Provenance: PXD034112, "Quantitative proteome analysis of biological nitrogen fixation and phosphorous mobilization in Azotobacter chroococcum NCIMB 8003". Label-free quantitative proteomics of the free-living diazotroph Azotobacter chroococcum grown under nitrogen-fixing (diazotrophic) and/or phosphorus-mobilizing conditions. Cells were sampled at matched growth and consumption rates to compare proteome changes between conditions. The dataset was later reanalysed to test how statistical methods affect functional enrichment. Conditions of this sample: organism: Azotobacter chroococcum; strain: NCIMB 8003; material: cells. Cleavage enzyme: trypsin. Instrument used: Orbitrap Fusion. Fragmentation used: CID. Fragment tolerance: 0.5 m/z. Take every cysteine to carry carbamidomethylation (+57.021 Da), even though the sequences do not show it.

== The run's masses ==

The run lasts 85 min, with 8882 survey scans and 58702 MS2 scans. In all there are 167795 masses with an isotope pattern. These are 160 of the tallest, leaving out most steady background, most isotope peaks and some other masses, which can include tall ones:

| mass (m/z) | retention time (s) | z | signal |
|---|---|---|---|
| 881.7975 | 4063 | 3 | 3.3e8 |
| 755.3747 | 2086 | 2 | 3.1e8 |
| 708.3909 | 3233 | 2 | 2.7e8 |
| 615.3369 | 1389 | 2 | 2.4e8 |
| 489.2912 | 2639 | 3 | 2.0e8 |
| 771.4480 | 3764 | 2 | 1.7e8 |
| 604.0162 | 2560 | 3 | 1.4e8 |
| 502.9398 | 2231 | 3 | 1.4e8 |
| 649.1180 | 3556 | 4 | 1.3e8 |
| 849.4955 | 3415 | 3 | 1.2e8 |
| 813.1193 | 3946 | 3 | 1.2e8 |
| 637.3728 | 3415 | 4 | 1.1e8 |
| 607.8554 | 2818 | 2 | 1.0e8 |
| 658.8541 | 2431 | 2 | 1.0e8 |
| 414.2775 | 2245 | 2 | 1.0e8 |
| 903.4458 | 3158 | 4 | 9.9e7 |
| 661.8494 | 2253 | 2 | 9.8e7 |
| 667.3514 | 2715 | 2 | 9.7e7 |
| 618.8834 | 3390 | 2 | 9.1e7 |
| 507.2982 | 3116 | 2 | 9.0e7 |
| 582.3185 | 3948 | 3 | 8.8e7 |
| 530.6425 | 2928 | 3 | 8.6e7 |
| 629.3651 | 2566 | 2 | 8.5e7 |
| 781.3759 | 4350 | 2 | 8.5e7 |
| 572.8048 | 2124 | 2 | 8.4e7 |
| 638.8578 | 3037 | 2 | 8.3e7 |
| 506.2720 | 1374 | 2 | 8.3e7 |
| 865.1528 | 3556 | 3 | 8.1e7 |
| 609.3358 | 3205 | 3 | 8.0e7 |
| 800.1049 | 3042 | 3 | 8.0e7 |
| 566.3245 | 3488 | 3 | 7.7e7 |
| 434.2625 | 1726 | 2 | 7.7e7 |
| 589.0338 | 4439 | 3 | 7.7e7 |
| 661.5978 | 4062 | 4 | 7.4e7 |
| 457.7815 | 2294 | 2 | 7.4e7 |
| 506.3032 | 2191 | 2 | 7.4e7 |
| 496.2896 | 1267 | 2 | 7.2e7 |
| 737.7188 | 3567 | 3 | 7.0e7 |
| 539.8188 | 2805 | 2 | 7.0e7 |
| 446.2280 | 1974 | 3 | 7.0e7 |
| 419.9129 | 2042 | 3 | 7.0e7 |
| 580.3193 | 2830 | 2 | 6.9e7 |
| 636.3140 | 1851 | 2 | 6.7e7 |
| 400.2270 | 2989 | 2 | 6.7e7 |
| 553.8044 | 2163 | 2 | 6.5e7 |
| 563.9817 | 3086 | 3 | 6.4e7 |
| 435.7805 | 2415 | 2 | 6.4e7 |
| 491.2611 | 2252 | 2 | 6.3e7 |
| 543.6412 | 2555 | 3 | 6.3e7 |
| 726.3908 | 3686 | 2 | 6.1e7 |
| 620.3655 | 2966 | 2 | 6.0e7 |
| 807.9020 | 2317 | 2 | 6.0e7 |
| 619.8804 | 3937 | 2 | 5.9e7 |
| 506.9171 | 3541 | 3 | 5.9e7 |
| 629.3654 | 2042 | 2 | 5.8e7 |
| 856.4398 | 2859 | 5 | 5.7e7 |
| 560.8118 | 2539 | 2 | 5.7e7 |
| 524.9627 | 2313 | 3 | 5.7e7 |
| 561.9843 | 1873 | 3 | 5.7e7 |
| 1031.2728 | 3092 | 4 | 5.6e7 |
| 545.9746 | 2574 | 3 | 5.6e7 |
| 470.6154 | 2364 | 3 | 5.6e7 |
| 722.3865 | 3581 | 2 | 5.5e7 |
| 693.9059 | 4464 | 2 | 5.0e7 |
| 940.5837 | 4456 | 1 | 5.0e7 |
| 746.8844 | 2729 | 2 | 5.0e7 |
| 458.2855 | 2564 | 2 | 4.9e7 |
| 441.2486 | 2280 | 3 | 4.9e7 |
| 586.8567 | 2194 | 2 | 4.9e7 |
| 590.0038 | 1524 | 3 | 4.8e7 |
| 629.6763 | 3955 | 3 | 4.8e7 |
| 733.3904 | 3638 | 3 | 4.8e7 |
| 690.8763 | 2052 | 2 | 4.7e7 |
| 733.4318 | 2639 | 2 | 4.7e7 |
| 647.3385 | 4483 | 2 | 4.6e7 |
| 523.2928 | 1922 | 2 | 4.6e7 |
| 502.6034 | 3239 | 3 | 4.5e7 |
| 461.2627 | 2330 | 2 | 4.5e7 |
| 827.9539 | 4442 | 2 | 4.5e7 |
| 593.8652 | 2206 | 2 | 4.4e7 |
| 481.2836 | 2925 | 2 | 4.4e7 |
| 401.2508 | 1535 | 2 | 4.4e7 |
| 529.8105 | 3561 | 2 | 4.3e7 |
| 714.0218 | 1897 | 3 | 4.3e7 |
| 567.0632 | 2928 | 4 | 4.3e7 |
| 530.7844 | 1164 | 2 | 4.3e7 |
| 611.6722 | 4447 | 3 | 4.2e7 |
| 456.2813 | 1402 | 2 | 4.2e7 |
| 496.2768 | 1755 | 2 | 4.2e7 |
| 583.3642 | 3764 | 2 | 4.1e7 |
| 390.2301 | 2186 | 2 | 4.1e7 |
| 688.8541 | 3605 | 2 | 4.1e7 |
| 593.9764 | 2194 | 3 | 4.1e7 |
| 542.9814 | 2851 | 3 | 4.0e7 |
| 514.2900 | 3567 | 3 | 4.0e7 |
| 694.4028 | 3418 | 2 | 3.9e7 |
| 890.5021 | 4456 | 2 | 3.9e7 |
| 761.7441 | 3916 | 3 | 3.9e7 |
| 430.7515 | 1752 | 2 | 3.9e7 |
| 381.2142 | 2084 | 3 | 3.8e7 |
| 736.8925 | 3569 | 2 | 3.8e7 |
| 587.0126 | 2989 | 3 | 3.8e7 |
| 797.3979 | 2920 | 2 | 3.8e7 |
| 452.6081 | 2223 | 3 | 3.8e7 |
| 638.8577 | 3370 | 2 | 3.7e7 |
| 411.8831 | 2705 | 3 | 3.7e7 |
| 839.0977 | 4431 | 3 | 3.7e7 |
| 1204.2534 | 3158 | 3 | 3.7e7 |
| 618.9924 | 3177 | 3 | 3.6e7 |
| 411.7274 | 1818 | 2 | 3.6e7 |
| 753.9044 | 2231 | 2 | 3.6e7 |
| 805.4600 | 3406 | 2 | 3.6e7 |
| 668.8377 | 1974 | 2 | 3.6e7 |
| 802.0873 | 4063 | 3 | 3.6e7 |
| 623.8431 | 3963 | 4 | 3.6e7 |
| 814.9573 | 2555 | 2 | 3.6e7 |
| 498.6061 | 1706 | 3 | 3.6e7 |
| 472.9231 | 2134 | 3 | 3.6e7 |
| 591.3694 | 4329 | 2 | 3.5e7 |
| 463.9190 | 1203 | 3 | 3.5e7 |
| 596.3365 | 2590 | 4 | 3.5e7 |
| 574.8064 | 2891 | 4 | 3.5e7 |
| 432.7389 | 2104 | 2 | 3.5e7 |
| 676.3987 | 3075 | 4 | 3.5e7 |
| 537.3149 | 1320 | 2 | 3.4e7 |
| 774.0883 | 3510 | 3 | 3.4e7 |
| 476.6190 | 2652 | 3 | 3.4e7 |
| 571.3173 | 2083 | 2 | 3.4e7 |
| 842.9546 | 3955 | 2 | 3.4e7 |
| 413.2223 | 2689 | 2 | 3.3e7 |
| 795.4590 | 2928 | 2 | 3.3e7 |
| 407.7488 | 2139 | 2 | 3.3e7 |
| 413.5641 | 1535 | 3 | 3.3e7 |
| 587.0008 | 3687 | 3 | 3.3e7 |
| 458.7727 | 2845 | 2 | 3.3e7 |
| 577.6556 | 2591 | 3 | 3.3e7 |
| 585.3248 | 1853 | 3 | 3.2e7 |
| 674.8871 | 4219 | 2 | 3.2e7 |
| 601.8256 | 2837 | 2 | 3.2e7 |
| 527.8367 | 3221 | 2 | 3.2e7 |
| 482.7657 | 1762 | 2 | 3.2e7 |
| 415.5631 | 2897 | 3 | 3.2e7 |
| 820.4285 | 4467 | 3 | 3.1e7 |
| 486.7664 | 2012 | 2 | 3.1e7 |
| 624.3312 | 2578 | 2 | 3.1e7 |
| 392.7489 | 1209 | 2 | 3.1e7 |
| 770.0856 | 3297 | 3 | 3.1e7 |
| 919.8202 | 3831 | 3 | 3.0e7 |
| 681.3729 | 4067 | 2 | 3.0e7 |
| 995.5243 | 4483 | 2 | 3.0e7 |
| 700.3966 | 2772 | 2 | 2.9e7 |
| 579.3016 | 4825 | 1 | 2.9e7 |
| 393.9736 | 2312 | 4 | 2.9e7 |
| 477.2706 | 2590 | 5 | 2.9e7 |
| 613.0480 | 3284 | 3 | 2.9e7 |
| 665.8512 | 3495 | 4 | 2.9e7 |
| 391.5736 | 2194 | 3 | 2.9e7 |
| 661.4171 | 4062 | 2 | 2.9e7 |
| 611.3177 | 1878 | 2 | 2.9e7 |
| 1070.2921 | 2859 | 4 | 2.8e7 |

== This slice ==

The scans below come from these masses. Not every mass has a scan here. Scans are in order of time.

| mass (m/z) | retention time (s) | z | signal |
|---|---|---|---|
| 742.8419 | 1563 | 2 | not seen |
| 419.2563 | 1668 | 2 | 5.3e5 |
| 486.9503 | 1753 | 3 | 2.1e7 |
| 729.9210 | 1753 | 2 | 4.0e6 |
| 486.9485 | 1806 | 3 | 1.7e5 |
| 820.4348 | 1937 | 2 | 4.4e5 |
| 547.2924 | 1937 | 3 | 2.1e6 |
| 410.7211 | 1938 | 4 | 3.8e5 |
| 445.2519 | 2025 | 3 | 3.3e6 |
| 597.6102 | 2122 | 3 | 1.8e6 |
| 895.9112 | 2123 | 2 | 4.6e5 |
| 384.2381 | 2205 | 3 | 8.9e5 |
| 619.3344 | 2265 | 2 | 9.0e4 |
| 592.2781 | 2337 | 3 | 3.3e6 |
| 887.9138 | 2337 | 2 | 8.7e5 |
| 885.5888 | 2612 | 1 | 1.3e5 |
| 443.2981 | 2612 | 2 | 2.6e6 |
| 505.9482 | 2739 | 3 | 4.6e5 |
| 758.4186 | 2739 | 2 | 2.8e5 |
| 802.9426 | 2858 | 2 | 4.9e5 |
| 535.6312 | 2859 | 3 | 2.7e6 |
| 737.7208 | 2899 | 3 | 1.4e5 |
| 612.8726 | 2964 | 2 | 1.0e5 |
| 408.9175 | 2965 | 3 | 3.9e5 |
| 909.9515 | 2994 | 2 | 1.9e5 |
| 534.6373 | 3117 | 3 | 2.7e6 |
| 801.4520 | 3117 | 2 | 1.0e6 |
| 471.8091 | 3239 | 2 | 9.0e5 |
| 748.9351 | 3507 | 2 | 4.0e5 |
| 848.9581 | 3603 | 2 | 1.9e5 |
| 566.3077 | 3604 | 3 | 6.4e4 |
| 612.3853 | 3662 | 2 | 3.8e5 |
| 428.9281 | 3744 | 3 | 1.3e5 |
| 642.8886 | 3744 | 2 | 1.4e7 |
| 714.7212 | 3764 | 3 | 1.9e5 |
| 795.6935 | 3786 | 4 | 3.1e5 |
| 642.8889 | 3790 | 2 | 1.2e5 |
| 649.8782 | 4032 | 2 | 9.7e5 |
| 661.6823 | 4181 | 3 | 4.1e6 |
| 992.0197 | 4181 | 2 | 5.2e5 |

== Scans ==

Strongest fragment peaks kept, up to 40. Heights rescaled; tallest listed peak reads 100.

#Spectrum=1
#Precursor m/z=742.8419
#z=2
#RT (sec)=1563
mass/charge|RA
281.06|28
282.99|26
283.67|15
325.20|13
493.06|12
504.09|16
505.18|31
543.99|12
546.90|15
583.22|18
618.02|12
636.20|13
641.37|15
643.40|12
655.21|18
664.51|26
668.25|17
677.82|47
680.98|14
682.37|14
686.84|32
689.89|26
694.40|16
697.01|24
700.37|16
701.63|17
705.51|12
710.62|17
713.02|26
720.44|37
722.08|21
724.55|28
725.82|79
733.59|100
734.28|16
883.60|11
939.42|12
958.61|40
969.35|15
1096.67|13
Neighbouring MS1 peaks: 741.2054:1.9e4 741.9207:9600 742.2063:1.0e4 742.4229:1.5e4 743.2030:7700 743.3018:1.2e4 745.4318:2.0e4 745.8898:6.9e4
Peak labels: no assignments
Putative peptide: unassigned

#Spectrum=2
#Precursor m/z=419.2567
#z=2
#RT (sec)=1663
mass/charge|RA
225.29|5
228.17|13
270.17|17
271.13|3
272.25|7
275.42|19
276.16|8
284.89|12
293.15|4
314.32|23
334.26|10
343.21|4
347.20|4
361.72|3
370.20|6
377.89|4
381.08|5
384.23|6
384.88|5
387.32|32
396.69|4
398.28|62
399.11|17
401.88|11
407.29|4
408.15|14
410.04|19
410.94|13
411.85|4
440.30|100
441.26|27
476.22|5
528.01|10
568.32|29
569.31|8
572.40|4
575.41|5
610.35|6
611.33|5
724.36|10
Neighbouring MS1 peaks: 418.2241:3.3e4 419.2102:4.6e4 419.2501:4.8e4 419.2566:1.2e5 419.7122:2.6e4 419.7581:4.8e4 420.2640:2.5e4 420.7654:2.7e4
Peak labels: 272.25 is y2 +PR, 343.21 is y3 +A, 440.30 is y4 +P, 568.32 is y5 +Q, 284.89 is y5++, 334.26 is y6++ +V, 724.36 is y7 +G, 270.17 is b3 +LGV, 398.28 is b4 +Q, 399.11 is b4 iso1, 441.26 is y4 iso1, 569.31 is y5 iso1
Putative peptide: LGVQPAPR [0.99]

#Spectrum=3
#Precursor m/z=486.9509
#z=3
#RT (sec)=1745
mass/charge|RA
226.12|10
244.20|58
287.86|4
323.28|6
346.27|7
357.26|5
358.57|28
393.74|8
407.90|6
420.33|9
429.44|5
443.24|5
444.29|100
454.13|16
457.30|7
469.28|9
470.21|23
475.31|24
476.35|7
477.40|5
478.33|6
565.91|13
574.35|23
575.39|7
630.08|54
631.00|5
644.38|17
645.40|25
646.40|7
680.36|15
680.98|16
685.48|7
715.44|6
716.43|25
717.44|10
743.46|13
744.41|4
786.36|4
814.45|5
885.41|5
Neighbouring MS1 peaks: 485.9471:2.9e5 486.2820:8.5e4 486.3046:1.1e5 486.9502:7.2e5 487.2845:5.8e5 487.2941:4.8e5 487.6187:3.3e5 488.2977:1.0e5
Peak labels: 346.27 is y3 +AKK, 475.31 is y4 +E, 574.35 is y5 +V, 645.40 is y6 +A, 716.43 is y7 +A, 358.57 is y7++, 565.91 is y11++, 630.08 is y12++ +K, 420.33 is y12+++, 680.36 is y13++ +T, 454.13 is y13+++, 644.38 is b6, 743.46 is b7 +V, 814.45 is b8 +A, 407.90 is b8++, 885.41 is b9 +A, 443.24 is b9++, 457.30 is y4-H2O, 476.35 is y4 iso1, 575.39 is y5 iso1, 646.40 is y6 iso1, 717.44 is y7 iso1, 744.41 is b7 iso1
Putative peptide: VTKEDAVAAVEAKK [0.99]

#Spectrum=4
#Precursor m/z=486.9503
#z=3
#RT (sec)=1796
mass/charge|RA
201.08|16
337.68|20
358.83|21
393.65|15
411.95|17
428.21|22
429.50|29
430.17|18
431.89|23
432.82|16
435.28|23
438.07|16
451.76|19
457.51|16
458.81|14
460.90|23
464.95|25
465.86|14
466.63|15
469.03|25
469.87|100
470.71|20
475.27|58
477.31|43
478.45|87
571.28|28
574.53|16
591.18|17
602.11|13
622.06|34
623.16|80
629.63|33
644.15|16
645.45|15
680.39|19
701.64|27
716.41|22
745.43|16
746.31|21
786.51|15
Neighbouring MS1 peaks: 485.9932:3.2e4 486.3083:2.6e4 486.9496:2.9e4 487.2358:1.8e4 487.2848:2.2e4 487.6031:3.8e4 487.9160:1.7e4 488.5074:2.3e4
The same precursor as scan 3. Shared peaks include that scan's b6, y4, y5, y6, y7, y7++, y12++ and y13++.
Peak labels: 475.27 is y4, 574.53 is y5 +V, 645.45 is y6 +A, 716.41 is y7 +A, 358.83 is y7++, 629.63 is y12++, 680.39 is y13++ +T, 201.08 is b2 +VT, 644.15 is b6
Putative peptide: VTKEDAVAAVEAKK [0.99]

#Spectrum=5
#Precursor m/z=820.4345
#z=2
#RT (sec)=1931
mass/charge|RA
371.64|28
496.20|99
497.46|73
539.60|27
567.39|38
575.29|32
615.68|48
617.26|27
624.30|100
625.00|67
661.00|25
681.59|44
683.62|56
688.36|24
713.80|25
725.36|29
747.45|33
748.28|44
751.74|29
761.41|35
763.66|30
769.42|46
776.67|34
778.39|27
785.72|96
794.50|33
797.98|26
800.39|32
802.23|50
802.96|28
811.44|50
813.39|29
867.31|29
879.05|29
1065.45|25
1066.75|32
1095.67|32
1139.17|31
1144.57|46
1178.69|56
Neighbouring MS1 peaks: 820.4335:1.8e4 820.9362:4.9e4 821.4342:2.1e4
Peak labels: 575.29 is y5, 1144.57 is y11, 496.20 is b4, 567.39 is b5 +A, 1065.45 is b10, 1178.69 is b11 +L, 747.45 is b14++ +SVE, 371.64 is y7-H2O++, 813.39 is y8-H2O, 811.44 is p-H2O++
Putative peptide: RSHDALEANALSVEK [0.90]

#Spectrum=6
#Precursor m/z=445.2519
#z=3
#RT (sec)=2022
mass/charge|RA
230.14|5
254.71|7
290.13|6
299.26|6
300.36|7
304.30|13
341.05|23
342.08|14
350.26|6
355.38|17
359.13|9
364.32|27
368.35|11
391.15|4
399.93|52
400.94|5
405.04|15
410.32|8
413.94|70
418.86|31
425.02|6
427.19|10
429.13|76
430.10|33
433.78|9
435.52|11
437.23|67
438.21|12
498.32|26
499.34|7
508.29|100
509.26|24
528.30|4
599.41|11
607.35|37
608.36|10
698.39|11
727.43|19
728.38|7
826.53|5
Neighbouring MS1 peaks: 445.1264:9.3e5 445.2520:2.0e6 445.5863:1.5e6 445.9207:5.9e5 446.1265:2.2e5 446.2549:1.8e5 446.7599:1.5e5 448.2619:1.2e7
Peak labels: 290.13 is y2 +DR, 437.23 is y3 +F, 508.29 is y4 +A, 254.71 is y4++, 607.35 is y5 +V, 304.30 is y5++, 368.35 is y6++ +Q, 418.86 is y7++ +T, 498.32 is b6, 599.41 is b7 +T, 300.36 is b7++, 727.43 is b8 +Q, 364.32 is b8++, 826.53 is b9 +V, 413.94 is b9++, 355.38 is b8-H2O++, 438.21 is y3 iso1, 499.34 is b6 iso1, 509.26 is y4 iso1, 608.36 is y5 iso1, 728.38 is b8 iso1
Putative peptide: AKAAGVTQVAFDR [0.99]

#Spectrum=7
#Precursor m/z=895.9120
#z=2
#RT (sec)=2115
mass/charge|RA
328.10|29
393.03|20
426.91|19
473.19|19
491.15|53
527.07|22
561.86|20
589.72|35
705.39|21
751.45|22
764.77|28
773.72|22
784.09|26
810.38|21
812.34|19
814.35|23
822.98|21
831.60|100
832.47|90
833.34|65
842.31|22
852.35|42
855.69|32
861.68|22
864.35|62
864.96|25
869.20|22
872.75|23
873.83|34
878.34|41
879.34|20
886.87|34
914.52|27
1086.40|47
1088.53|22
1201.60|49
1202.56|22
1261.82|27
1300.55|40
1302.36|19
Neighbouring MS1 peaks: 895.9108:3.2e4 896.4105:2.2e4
Peak labels: 751.45 is y6, 914.52 is y7 +Y, 1086.40 is y9 +GD, 1201.60 is y10 +D, 1300.55 is y11 +V, 491.15 is b4, 705.39 is b6 +VD, 473.19 is b4-H2O, 886.87 is p-H2O++, 1202.56 is y10 iso1
Putative peptide: M[+15.9949]DEVVDGDYQNYKAK [0.99]

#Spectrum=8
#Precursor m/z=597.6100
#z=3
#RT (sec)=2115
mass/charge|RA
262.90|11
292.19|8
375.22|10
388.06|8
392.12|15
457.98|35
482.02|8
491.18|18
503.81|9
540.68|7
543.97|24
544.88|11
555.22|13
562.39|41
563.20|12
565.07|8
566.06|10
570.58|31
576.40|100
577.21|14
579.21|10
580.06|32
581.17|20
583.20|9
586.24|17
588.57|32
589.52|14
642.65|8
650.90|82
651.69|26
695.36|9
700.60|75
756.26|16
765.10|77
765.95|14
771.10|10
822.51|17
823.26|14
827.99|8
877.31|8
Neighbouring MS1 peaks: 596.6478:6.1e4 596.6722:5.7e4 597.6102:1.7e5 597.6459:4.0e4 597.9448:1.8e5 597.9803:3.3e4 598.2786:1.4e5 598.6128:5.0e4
Peak labels: 457.98 is y7++, 543.97 is y9++ +GD, 650.90 is y11++ +VD, 700.60 is y12++ +V, 765.10 is y13++ +E, 822.51 is y14++ +D, 262.90 is b2 +M[+15.9949]D, 392.12 is b3 +E, 491.18 is b4 +V, 877.31 is b8
Putative peptide: M[+15.9949]DEVVDGDYQNYKAK [0.90]

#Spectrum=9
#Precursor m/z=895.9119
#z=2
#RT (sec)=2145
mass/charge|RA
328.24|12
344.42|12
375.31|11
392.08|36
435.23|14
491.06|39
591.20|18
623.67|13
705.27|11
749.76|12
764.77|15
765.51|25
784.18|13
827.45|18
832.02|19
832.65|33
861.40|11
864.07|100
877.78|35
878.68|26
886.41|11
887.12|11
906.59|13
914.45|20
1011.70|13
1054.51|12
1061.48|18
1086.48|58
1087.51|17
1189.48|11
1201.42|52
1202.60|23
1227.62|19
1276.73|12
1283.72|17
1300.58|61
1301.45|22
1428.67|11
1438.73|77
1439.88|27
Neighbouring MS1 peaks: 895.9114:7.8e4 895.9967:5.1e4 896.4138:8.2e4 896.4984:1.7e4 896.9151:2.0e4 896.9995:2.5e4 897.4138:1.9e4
Same precursor as scan 7. The peaks in common include that scan's b4, b6, y7, y9, y10 and y11.
Peak labels: 914.45 is y7, 1086.48 is y9 +GD, 1201.42 is y10 +D, 1300.58 is y11 +V, 764.77 is y13++ +EV, 392.08 is b3 +M[+15.9949]DE, 491.06 is b4 +V, 705.27 is b6 +VD, 328.24 is y3-H2O, 887.12 is p-H2O++, 1087.51 is y9 iso1, 1202.60 is y10 iso1, 1301.45 is y11 iso1
Putative peptide: M[+15.9949]DEVVDGDYQNYKAK [0.99]

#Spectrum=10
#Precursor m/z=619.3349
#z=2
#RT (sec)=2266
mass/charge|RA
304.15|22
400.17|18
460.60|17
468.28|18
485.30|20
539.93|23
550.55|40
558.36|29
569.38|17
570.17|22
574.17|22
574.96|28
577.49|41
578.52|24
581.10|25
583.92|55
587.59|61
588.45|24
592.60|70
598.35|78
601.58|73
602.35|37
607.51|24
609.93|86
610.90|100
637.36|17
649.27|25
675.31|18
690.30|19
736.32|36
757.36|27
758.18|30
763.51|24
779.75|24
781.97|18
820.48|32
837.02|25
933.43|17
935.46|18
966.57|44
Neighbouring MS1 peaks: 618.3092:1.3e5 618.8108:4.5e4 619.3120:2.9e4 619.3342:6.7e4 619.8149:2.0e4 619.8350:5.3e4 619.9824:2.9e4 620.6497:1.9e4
Peak labels: 601.58 is y5, 966.57 is y8 +FAF, 637.36 is b5, 736.32 is b6 +V, 935.46 is b8 +AQ, 485.30 is y4-NH3, 609.93 is p-H2O++
Putative peptide: RDFAFVAQQR [0.35]

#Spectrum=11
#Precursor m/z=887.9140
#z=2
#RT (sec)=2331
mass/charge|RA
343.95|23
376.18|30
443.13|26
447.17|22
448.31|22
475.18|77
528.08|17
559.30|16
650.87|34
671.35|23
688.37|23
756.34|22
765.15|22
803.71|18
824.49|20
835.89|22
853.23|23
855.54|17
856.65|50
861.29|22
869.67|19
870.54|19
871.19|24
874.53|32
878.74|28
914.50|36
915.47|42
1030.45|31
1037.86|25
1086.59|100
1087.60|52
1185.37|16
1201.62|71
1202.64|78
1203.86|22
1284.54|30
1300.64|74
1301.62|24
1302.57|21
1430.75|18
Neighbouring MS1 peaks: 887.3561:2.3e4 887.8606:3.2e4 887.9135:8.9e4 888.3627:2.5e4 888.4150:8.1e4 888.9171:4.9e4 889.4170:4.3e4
Against scan 8, this peptide measures about 15.99 Da lighter. Shared peaks include that scan's y11++ and y13++. Shifted by that mass: that scan's b3 to 376.18, b4 to 475.18, b8 to 861.29.
Peak labels: 914.50 is y7, 1086.59 is y9 +GD, 1201.62 is y10 +D, 1300.64 is y11 +V, 650.87 is y11++, 765.15 is y13++ +EV, 376.18 is b3 +MDE, 475.18 is b4 +V, 861.29 is b8, 671.35 is b6-H2O, 447.17 is a4, 878.74 is p-H2O++, 1087.60 is y9 iso1, 1301.62 is y11 iso1
Putative peptide: MDEVVDGDYQNYKAK [0.90]

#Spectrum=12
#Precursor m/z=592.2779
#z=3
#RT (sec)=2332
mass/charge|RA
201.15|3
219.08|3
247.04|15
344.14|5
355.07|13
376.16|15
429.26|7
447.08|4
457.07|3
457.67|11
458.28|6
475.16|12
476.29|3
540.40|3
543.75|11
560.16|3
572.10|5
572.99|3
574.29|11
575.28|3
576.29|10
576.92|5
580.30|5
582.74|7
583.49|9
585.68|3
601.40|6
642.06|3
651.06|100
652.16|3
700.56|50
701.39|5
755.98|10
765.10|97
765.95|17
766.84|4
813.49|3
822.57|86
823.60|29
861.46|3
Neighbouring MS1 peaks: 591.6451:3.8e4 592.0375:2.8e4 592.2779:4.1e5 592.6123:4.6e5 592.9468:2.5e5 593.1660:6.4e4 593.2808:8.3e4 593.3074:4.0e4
The same neutral mass as scan 11, at another charge and at about the same time. Shared peaks include that scan's b3, b4, b8, y11++ and y13++.
Peak labels: 457.67 is y7++, 543.75 is y9++ +GD, 601.40 is y10++ +D, 651.06 is y11++ +V, 700.56 is y12++ +V, 765.10 is y13++ +E, 822.57 is y14++ +D, 247.04 is b2 +MD, 376.16 is b3 +E, 475.16 is b4 +V, 574.29 is b5 +V, 861.46 is b8 +DGD, 576.92 is b10++ +YQ, 201.15 is y2-NH3, 755.98 is y13-H2O++, 219.08 is a2, 476.29 is b4 iso1, 575.28 is b5 iso1
Putative peptide: MDEVVDGDYQNYKAK [0.99]

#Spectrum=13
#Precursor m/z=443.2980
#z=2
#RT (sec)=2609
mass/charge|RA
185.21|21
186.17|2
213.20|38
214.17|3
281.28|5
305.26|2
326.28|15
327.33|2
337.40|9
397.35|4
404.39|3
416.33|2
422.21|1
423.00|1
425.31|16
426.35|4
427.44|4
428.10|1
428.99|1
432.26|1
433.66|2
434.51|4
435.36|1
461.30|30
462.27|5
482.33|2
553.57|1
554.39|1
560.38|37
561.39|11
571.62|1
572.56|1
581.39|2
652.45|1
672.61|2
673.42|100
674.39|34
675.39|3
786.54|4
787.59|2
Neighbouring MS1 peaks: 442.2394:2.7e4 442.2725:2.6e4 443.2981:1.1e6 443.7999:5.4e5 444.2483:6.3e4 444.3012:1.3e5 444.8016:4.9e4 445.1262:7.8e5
Peak labels: 305.26 is y3 +ASK, 404.39 is y4 +V, 461.30 is y5 +G, 560.38 is y6 +V, 673.42 is y7 +I, 337.40 is y7++, 786.54 is y8 +L, 213.20 is b2 +VL, 326.28 is b3 +I, 425.31 is b4 +V, 482.33 is b5 +G, 581.39 is b6 +V, 652.45 is b7 +A, 185.21 is a2, 397.35 is a4, 434.51 is p-H2O++, 426.35 is b4 iso1, 462.27 is y5 iso1, 561.39 is y6 iso1, 674.39 is y7 iso1, 787.59 is y8 iso1
Putative peptide: VLIVGVASK [0.99]

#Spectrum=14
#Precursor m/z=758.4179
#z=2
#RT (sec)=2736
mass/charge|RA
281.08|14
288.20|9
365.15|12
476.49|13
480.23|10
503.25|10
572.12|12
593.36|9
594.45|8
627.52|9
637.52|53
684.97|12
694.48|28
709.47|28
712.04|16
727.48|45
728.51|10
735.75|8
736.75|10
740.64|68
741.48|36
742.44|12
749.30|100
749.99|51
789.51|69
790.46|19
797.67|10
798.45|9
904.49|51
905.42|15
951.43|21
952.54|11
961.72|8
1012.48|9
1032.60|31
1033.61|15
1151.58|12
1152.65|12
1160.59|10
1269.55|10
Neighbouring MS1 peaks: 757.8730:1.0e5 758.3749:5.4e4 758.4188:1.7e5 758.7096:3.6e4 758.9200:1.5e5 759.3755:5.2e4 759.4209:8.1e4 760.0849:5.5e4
Peak labels: 365.15 is y3 +SMK, 480.23 is y4 +D, 593.36 is y5 +I, 789.51 is y7 +PV, 904.49 is y8 +D, 1032.60 is y9 +K, 1160.59 is y10 +Q, 637.52 is y11++ +L, 727.48 is b6, 1151.58 is b10, 684.97 is y12-H2O++, 709.47 is b6-H2O, 749.30 is p-H2O++, 728.51 is b6 iso1, 790.46 is y7 iso1, 905.42 is y8 iso1, 1033.61 is y9 iso1
Putative peptide: EILQKDPVIDSMK [0.99]

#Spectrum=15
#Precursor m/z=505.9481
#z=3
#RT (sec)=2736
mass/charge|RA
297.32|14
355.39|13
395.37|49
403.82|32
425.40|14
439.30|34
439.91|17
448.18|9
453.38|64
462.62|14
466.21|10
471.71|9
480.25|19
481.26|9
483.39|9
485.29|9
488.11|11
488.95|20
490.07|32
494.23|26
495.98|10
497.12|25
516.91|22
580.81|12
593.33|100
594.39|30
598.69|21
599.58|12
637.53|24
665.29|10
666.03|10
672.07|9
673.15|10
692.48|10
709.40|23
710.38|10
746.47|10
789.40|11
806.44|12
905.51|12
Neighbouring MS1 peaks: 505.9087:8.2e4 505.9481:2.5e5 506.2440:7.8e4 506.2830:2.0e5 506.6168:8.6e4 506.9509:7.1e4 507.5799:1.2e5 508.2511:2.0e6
Same neutral mass as scan 14, at another charge and at about the same time. The peaks in common include that scan's y4, y5, y7 and y11++.
Peak labels: 480.25 is y4, 593.33 is y5 +I, 297.32 is y5++, 692.48 is y6 +V, 789.40 is y7 +P, 395.37 is y7++, 516.91 is y9++ +KD, 580.81 is y10++ +Q, 637.53 is y11++ +L, 462.62 is b8++, 466.21 is b4-H2O, 355.39 is b6-H2O++, 403.82 is b7-H2O++
Putative peptide: EILQKDPVIDSMK [0.99]

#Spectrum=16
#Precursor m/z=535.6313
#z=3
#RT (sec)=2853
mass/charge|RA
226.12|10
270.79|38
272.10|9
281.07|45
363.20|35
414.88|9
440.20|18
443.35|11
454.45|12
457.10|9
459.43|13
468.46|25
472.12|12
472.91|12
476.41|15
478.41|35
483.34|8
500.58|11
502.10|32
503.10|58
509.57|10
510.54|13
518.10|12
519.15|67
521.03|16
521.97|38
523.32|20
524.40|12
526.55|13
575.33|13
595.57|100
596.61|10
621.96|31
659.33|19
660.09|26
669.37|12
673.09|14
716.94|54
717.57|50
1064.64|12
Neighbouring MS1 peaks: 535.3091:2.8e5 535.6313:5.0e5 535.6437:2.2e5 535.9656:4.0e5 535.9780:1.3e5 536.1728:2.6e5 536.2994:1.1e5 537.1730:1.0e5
Peak labels: 363.20 is y3 +GMR, 575.33 is y5 +PD, 521.97 is y9++, 595.57 is y10++ +F, 659.33 is y11++ +K, 440.20 is y11+++, 716.94 is y12++ +D, 502.10 is y13+++ +A, 459.43 is b8++, 621.96 is b11++ +LPD, 478.41 is y4 or y12+++
Putative peptide: TADKFVVRLPDGMR [0.99]

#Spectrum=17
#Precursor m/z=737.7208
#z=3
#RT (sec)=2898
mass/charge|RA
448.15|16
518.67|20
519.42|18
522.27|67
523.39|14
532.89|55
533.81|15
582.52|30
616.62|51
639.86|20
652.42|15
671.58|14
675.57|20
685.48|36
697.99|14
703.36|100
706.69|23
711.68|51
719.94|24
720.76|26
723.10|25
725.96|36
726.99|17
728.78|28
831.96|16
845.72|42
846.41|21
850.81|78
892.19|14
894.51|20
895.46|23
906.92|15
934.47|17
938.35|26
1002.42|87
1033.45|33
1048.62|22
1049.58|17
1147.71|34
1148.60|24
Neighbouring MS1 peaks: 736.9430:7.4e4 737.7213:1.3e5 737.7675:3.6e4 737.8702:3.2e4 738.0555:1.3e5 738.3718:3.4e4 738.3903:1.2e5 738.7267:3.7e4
Peak labels: 522.27 is y4, 1048.62 is y9, 1147.71 is y10 +V, 938.35 is y17++, 1002.42 is y18++ +K, 532.89 is b10++, 582.52 is b11++ +V, 639.86 is b12++ +D, 675.57 is b13++ +A, 845.72 is b16++ +LNI, 1033.45 is b19++ +PYD, 934.47 is b9-NH3, 723.10 is b14-H2O++, 523.39 is y4 iso1, 1049.58 is y9 iso1, 1148.60 is y10 iso1
Putative peptide: AHKEFSGGHIVDALNIPYDK [0.90]

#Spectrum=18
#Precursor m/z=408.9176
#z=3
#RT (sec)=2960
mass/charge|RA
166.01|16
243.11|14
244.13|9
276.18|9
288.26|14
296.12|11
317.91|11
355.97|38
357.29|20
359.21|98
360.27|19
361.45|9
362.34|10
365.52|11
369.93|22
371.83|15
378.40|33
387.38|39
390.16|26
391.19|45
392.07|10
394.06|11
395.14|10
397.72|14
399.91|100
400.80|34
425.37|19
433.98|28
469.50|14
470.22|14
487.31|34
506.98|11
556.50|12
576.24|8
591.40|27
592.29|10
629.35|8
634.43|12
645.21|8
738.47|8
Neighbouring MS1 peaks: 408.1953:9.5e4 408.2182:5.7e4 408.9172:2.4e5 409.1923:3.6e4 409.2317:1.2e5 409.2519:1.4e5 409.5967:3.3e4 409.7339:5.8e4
Peak labels: 288.26 is y2 +LR, 359.21 is y3 +A, 487.31 is y4 +Q, 634.43 is y5 +F, 317.91 is y5++, 506.98 is y8++ +HLQ, 556.50 is y9++ +V, 591.40 is b5, 296.12 is b5++, 738.47 is b6 +F, 369.93 is b6++, 433.98 is b7++ +Q, 469.50 is b8++ +A, 360.27 is y3 iso1, 592.29 is b5 iso1
Putative peptide: LVHLQFQALR [0.99]

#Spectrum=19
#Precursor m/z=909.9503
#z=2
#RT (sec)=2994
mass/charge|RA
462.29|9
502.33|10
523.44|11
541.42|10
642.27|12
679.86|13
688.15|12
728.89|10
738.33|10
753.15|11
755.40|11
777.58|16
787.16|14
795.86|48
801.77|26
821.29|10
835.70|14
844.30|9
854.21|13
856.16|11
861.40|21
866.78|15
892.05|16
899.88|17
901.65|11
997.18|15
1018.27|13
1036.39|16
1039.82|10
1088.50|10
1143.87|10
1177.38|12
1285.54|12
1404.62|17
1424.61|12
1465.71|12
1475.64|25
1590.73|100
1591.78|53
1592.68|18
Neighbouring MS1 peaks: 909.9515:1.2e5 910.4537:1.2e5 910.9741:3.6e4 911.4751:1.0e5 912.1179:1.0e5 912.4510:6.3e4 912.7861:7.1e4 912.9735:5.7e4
Peak labels: 1177.38 is y12, 541.42 is b5, 642.27 is b6 +T, 844.30 is b8 +SD, 1404.62 is b14, 1475.64 is b15 +A, 738.33 is b15++, 1590.73 is b16 +D, 795.86 is b16++, 523.44 is b5-H2O, 1591.78 is b16 iso1
Putative peptide: RLATVTSDGDATSEADPL [0.90]

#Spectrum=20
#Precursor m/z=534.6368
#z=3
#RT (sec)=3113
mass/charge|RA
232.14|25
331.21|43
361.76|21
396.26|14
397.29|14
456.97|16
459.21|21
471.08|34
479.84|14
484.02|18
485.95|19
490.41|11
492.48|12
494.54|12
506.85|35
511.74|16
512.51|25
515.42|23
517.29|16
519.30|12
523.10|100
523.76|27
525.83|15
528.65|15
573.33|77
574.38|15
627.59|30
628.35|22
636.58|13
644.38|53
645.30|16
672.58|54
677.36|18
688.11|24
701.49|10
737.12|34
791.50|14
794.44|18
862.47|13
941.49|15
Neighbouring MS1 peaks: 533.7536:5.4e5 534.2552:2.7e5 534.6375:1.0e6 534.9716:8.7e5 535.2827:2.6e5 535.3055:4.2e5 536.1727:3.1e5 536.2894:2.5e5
Peak labels: 232.14 is y2 +GR, 331.21 is y3 +V, 459.21 is y4 +Q, 573.33 is y5 +N, 644.38 is y6 +A, 791.50 is y7 +F, 862.47 is y8 +A, 688.11 is y13++, 737.12 is y14++ +V, 479.84 is b9++, 515.42 is b10++ +A, 636.58 is b12++ +NQ, 361.76 is b7-H2O++, 397.29 is b8-H2O++, 396.26 is y7++ or b4-NH3, 528.65 is p-H2O+++, 574.38 is y5 iso1, 645.30 is y6 iso1
Putative peptide: QVGKLVDAFANQVGR [0.99]

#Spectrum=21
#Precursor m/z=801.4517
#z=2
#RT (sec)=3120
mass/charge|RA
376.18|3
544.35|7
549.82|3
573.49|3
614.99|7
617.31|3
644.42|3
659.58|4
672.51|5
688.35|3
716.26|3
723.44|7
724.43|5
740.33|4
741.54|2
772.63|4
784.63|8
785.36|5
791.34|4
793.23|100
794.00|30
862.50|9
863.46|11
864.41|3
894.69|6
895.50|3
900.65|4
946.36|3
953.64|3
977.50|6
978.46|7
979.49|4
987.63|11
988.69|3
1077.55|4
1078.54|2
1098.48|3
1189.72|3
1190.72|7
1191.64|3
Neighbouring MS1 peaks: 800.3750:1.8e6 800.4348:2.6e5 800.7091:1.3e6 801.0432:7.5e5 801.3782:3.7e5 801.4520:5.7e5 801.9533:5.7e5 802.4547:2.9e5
Same neutral mass as scan 20, at another charge and at about the same time. Shared peaks include scan 20's y5, y6, y7 and y8.
Peak labels: 573.49 is y5, 644.42 is y6 +A, 791.34 is y7 +F, 862.50 is y8 +A, 977.50 is y9 +D, 1189.72 is y11 +LV, 659.58 is y12++ +K, 740.33 is b7, 723.44 is b7-NH3
Putative peptide: QVGKLVDAFANQVGR [0.99]

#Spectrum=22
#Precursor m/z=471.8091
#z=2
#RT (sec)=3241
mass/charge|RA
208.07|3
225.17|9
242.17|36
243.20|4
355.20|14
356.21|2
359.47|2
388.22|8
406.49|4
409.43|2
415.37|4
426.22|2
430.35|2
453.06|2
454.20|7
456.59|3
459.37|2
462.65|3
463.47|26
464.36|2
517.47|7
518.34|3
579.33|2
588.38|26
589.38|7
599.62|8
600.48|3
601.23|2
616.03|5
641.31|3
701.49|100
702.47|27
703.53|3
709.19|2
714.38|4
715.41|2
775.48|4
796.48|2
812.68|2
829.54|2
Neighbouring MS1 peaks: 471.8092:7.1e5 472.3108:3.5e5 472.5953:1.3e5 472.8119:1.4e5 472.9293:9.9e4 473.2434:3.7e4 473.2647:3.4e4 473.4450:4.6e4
Peak labels: 517.47 is y5, 588.38 is y6 +A, 701.49 is y7 +L, 829.54 is y8 +Q, 415.37 is y8++, 242.17 is b2 +LQ, 355.20 is b3 +L, 426.22 is b4 +A, 796.48 is b8, 225.17 is b2-NH3, 518.34 is y5 iso1, 589.38 is y6 iso1, 702.47 is y7 iso1
Putative peptide: LQLASGLLK [0.98]

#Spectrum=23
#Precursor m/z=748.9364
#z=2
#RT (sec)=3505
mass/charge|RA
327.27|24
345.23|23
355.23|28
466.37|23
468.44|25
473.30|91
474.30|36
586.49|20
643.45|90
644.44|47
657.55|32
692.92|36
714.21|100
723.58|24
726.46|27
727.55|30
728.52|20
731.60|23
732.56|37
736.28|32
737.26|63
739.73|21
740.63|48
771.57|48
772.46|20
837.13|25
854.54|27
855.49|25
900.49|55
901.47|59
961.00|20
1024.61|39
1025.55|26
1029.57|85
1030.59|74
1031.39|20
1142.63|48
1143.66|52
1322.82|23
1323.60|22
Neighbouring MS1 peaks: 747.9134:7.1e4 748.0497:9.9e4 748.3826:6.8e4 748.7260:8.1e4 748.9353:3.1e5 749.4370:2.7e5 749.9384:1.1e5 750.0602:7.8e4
Peak labels: 345.23 is y3 +VAR, 473.30 is y4 +Q, 586.49 is y5 +I, 643.45 is y6 +G, 771.57 is y7 +Q, 900.49 is y8 +E, 1029.57 is y9 +E, 1142.63 is y10 +L, 355.23 is b4, 468.44 is b5 +L, 726.46 is b7 +EE, 854.54 is b8 +Q, 1024.61 is b10 +GI, 1322.82 is b13 +QVA, 327.27 is a4 or y3-H2O, 739.73 is p-H2O++, 474.30 is y4 iso1, 644.44 is y6 iso1, 772.46 is y7 iso1, 1025.55 is b10 iso1
Putative peptide: IAGLLEEQGIQVAR [0.99]

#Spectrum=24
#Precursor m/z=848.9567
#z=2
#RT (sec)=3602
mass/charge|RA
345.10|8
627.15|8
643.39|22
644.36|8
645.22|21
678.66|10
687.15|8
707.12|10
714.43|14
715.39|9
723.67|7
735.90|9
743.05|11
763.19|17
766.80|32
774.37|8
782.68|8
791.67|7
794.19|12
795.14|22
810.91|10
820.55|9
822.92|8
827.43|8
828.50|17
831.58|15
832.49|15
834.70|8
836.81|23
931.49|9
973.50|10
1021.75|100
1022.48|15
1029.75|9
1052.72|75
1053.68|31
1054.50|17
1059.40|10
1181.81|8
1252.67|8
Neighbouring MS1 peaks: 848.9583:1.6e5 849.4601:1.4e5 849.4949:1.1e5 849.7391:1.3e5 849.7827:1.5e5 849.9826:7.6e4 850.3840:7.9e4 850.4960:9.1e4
Peak labels: 345.10 is y3 +GIR, 643.39 is y6 +GQL, 714.43 is y7 +A, 827.43 is y8 +L, 1052.72 is y10 +PQ, 1181.81 is y11 +E, 1252.67 is y12 +A, 645.22 is b6, 644.36 is y6 iso1, 1053.68 is y10 iso1
Putative peptide: LDSEAEPQLAGQLGIR [0.90]

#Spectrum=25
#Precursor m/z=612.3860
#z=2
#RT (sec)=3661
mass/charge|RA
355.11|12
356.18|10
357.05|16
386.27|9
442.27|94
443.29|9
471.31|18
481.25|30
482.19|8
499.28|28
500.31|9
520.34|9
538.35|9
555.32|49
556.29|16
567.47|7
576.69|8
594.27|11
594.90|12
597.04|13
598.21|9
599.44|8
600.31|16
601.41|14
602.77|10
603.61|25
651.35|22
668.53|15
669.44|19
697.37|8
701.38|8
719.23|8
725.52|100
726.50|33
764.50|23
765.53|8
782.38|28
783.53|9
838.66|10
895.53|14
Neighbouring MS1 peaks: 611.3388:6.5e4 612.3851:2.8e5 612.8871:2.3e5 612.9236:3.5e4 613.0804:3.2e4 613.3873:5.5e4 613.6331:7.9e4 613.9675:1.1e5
Peak labels: 442.27 is y4, 555.32 is y5 +L, 668.53 is y6 +L, 725.52 is y7 +G, 838.66 is y8 +I, 895.53 is y9 +G, 520.34 is y11++ +GS, 386.27 is b5, 499.28 is b6 +I, 669.44 is b8 +GL, 782.38 is b9 +L, 481.25 is b6-H2O, 651.35 is b8-H2O, 764.50 is b9-H2O, 471.31 is a6, 538.35 is y5-NH3 or b7-H2O, 603.61 is p-H2O++, 443.29 is y4 iso1, 482.19 is b6-H2O iso1, 500.31 is b6 iso1, 726.50 is y7 iso1, 765.53 is b9-H2O iso1, 783.53 is b9 iso1
Putative peptide: LAGSGIGLLPAVR [0.99]

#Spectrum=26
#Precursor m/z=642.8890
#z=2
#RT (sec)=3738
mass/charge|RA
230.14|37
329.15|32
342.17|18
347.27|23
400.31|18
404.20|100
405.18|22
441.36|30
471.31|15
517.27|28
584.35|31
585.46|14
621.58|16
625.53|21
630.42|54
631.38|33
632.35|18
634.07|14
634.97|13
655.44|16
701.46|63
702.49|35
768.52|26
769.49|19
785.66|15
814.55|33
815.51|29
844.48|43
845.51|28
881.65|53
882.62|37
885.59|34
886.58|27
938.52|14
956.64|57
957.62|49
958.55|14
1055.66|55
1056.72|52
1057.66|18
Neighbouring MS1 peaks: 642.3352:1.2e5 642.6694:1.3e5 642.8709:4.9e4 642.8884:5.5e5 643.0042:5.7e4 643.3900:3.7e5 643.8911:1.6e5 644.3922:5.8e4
Peak labels: 347.27 is y3 +AEK, 404.20 is y4 +G, 517.27 is y5 +L, 630.42 is y6 +I, 701.46 is y7 +A, 814.55 is y8 +L, 885.59 is y9 +A, 956.64 is y10 +A, 1055.66 is y11 +V, 230.14 is b2 +TQ, 329.15 is b3 +V, 400.31 is b4 +A, 471.31 is b5 +A, 584.35 is b6 +L, 655.44 is b7 +A, 768.52 is b8 +I, 881.65 is b9 +L, 938.52 is b10 +G, 634.07 is p-H2O++, 405.18 is y4 iso1, 585.46 is b6 iso1, 702.49 is y7 iso1, 882.62 is b9 iso1
Putative peptide: TQVAALAILGAEK [0.99]

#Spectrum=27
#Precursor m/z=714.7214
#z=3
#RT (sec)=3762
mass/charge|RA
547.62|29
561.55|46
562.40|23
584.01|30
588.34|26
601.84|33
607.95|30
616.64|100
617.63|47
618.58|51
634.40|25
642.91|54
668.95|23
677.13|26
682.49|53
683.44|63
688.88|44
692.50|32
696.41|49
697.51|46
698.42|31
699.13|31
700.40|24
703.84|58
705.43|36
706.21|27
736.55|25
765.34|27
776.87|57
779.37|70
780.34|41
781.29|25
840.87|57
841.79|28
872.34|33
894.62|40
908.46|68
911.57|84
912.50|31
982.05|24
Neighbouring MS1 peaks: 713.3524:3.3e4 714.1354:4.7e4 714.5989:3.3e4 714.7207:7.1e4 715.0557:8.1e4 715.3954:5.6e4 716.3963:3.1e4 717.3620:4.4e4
Peak labels: 779.37 is y7, 908.46 is y8 +E, 616.64 is y11++ +PLI, 911.57 is b8, 561.55 is b10++ +PL, 682.49 is b12++ +IE, 780.34 is y7 iso1, 912.50 is b8 iso1
Putative peptide: EGVQRDLLPLIEGCTVNTK [0.90]

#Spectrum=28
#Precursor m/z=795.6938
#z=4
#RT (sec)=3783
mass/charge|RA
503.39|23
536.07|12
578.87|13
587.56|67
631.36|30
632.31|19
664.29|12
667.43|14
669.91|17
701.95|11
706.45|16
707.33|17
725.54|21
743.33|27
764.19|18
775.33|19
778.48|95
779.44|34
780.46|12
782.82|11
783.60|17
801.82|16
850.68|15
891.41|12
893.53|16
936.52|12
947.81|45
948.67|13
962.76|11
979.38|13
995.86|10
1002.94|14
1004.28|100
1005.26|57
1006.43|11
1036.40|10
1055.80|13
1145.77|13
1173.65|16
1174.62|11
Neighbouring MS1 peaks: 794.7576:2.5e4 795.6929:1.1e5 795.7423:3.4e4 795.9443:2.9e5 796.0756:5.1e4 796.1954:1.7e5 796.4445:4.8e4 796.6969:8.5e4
Peak labels: 503.39 is y4, 631.36 is y5 +Q, 778.48 is y6 +F, 891.41 is y7 +L, 1173.65 is y10 +PAN, 587.56 is y10++, 1055.80 is y19++, 667.43 is b6, 536.07 is b9++ +QQF, 706.45 is b13++, 947.81 is b17++, 1004.28 is b18++ +L, 801.82 is b22+++, 893.53 is b24+++ +FQ, 936.52 is b25+++ +E, 779.44 is y6 iso1, 1174.62 is y10 iso1
Putative peptide: LRVQAVQQFGGNIKPEQLPANLFQEQAR [0.90]

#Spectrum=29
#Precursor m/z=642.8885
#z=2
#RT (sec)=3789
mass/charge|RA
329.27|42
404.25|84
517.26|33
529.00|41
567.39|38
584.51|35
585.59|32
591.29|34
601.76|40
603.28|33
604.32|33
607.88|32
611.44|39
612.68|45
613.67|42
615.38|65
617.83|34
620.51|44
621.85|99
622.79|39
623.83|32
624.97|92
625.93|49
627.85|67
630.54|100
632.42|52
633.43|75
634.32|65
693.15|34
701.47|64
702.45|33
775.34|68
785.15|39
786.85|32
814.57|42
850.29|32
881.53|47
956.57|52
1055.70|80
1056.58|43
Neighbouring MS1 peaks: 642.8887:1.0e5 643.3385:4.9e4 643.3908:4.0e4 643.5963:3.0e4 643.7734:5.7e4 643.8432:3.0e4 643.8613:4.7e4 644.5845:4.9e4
The same precursor as scan 26. Recurring here: that scan's b9, y4, y5, y6, y7, y8, y10 and y11.
Peak labels: 404.25 is y4, 517.26 is y5 +L, 630.54 is y6 +I, 701.47 is y7 +A, 814.57 is y8 +L, 956.57 is y10 +AA, 1055.70 is y11 +V, 329.27 is b3 +TQV, 881.53 is b9, 702.45 is y7 iso1, 1056.58 is y11 iso1
Putative peptide: TQVAALAILGAEK [0.99]

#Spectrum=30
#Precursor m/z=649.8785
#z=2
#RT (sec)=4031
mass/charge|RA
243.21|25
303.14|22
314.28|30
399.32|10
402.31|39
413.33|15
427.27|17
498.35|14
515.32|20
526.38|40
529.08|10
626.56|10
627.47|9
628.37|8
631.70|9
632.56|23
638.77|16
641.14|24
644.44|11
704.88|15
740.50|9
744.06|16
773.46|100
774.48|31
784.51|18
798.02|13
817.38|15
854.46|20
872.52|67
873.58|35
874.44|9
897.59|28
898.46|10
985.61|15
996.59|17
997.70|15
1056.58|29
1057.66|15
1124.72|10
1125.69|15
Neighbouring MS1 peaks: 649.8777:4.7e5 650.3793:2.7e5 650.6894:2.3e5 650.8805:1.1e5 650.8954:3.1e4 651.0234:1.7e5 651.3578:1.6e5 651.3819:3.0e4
Peak labels: 303.14 is y2 +QR, 402.31 is y3 +V, 515.32 is y4 +L, 644.44 is y5 +E, 773.46 is y6 +E, 872.52 is y7 +V, 985.61 is y8 +L, 1056.58 is y9 +A, 529.08 is y9++, 243.21 is b2 +LE, 314.28 is b3 +A, 427.27 is b4 +L, 526.38 is b5 +V, 784.51 is b7 +EE, 897.59 is b8 +L, 996.59 is b9 +V, 1124.72 is b10 +Q, 399.32 is a4, 498.35 is y4-NH3 or a5, 641.14 is p-H2O++, 774.48 is y6 iso1, 873.58 is y7 iso1, 898.46 is b8 iso1, 1057.66 is y9 iso1
Putative peptide: LEALVEELVQR [0.99]

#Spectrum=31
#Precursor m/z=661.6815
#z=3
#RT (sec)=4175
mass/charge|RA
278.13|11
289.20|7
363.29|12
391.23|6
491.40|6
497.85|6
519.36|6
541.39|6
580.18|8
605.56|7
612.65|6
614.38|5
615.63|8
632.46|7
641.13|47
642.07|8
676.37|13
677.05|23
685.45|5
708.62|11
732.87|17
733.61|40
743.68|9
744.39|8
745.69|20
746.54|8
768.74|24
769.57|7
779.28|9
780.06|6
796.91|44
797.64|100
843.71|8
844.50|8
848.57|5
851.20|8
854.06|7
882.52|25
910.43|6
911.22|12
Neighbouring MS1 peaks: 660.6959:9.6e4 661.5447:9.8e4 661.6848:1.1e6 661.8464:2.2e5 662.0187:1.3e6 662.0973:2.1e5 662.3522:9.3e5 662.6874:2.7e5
Peak labels: 289.20 is y2 +NR, 882.52 is y7, 612.65 is y12++, 641.13 is y13++ +G, 676.37 is y14++ +A, 732.87 is y15++ +L, 768.74 is y16++ +A, 796.91 is y17++ +G, 910.43 is y20++ +GGL, 278.13 is b3 +YGG, 391.23 is b4 +L, 519.36 is b6 +GA, 844.50 is y18-H2O++, 614.38 is b7-H2O, 685.45 is b8-H2O, 363.29 is a4
Putative peptide: YGGLGALAGAAAGALIDHDNR [0.99]

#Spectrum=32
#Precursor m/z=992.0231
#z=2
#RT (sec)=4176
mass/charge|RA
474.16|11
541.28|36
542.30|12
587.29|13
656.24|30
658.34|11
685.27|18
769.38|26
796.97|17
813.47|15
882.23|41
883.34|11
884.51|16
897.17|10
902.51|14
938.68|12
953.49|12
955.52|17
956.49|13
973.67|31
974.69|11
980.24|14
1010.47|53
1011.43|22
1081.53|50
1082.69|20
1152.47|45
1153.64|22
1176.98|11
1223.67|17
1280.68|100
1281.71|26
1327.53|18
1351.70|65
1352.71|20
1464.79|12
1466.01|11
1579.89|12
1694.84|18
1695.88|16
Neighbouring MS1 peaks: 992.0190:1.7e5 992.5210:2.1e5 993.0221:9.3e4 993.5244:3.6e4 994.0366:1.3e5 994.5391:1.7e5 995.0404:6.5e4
Peak labels: 541.28 is y4, 656.24 is y5 +D, 769.38 is y6 +I, 953.49 is y8 +AL, 1010.47 is y9 +G, 1081.53 is y10 +A, 1152.47 is y11 +A, 1223.67 is y12 +A, 1280.68 is y13 +G, 1351.70 is y14 +A, 1464.79 is y15 +L, 796.97 is y17++ +GA, 882.23 is y19++ +GL, 902.51 is b11, 973.67 is b12 +A, 1579.89 is b18, 1694.84 is b19 +D, 685.27 is b8-H2O, 813.47 is b10-H2O, 884.51 is b11-H2O, 955.52 is b12-H2O, 542.30 is y4 iso1, 974.69 is b12 iso1, 1011.43 is y9 iso1, 1082.69 is y10 iso1, 1153.64 is y11 iso1, 1281.71 is y13 iso1, 1352.71 is y14 iso1, 1695.88 is b19 iso1
Putative peptide: YGGLGALAGAAAGALIDHDNR [0.99]

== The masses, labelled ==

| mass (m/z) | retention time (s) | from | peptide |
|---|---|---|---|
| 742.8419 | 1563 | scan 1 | no label |
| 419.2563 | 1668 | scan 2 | LGVQPAPR |
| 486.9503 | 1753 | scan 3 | VTKEDAVAAVEAKK |
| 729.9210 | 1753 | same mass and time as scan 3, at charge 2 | VTKEDAVAAVEAKK |
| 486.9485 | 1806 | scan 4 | VTKEDAVAAVEAKK |
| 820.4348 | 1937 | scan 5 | RSHDALEANALSVEK |
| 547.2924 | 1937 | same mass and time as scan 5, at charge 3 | RSHDALEANALSVEK |
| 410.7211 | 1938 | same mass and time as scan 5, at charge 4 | RSHDALEANALSVEK |
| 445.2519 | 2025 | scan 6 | AKAAGVTQVAFDR |
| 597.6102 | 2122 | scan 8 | M[+15.9949]DEVVDGDYQNYKAK |
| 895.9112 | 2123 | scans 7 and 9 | M[+15.9949]DEVVDGDYQNYKAK |
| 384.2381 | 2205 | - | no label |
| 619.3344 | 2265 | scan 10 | RDFAFVAQQR (only a guess) |
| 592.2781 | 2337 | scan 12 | MDEVVDGDYQNYKAK |
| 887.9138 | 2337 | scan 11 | MDEVVDGDYQNYKAK |
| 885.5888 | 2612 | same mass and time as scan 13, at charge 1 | VLIVGVASK |
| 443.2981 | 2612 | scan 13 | VLIVGVASK |
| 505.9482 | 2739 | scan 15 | EILQKDPVIDSMK |
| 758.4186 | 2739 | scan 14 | EILQKDPVIDSMK |
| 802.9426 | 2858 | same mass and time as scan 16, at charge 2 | TADKFVVRLPDGMR |
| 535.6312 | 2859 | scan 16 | TADKFVVRLPDGMR |
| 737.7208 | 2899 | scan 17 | AHKEFSGGHIVDALNIPYDK |
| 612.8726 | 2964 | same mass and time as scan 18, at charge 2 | LVHLQFQALR |
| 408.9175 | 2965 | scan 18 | LVHLQFQALR |
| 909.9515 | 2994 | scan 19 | RLATVTSDGDATSEADPL |
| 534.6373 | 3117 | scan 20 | QVGKLVDAFANQVGR |
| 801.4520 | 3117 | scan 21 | QVGKLVDAFANQVGR |
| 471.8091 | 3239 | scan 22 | LQLASGLLK |
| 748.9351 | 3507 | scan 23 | IAGLLEEQGIQVAR |
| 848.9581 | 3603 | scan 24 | LDSEAEPQLAGQLGIR |
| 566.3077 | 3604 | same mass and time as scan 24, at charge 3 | LDSEAEPQLAGQLGIR |
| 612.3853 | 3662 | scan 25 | LAGSGIGLLPAVR |
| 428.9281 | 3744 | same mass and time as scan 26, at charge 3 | TQVAALAILGAEK |
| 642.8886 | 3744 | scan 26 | TQVAALAILGAEK |
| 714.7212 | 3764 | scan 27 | EGVQRDLLPLIEGCTVNTK |
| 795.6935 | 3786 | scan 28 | LRVQAVQQFGGNIKPEQLPANLFQEQAR |
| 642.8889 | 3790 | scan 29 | TQVAALAILGAEK |
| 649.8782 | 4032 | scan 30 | LEALVEELVQR |
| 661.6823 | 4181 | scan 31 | YGGLGALAGAAAGALIDHDNR |
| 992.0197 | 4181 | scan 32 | YGGLGALAGAAAGALIDHDNR |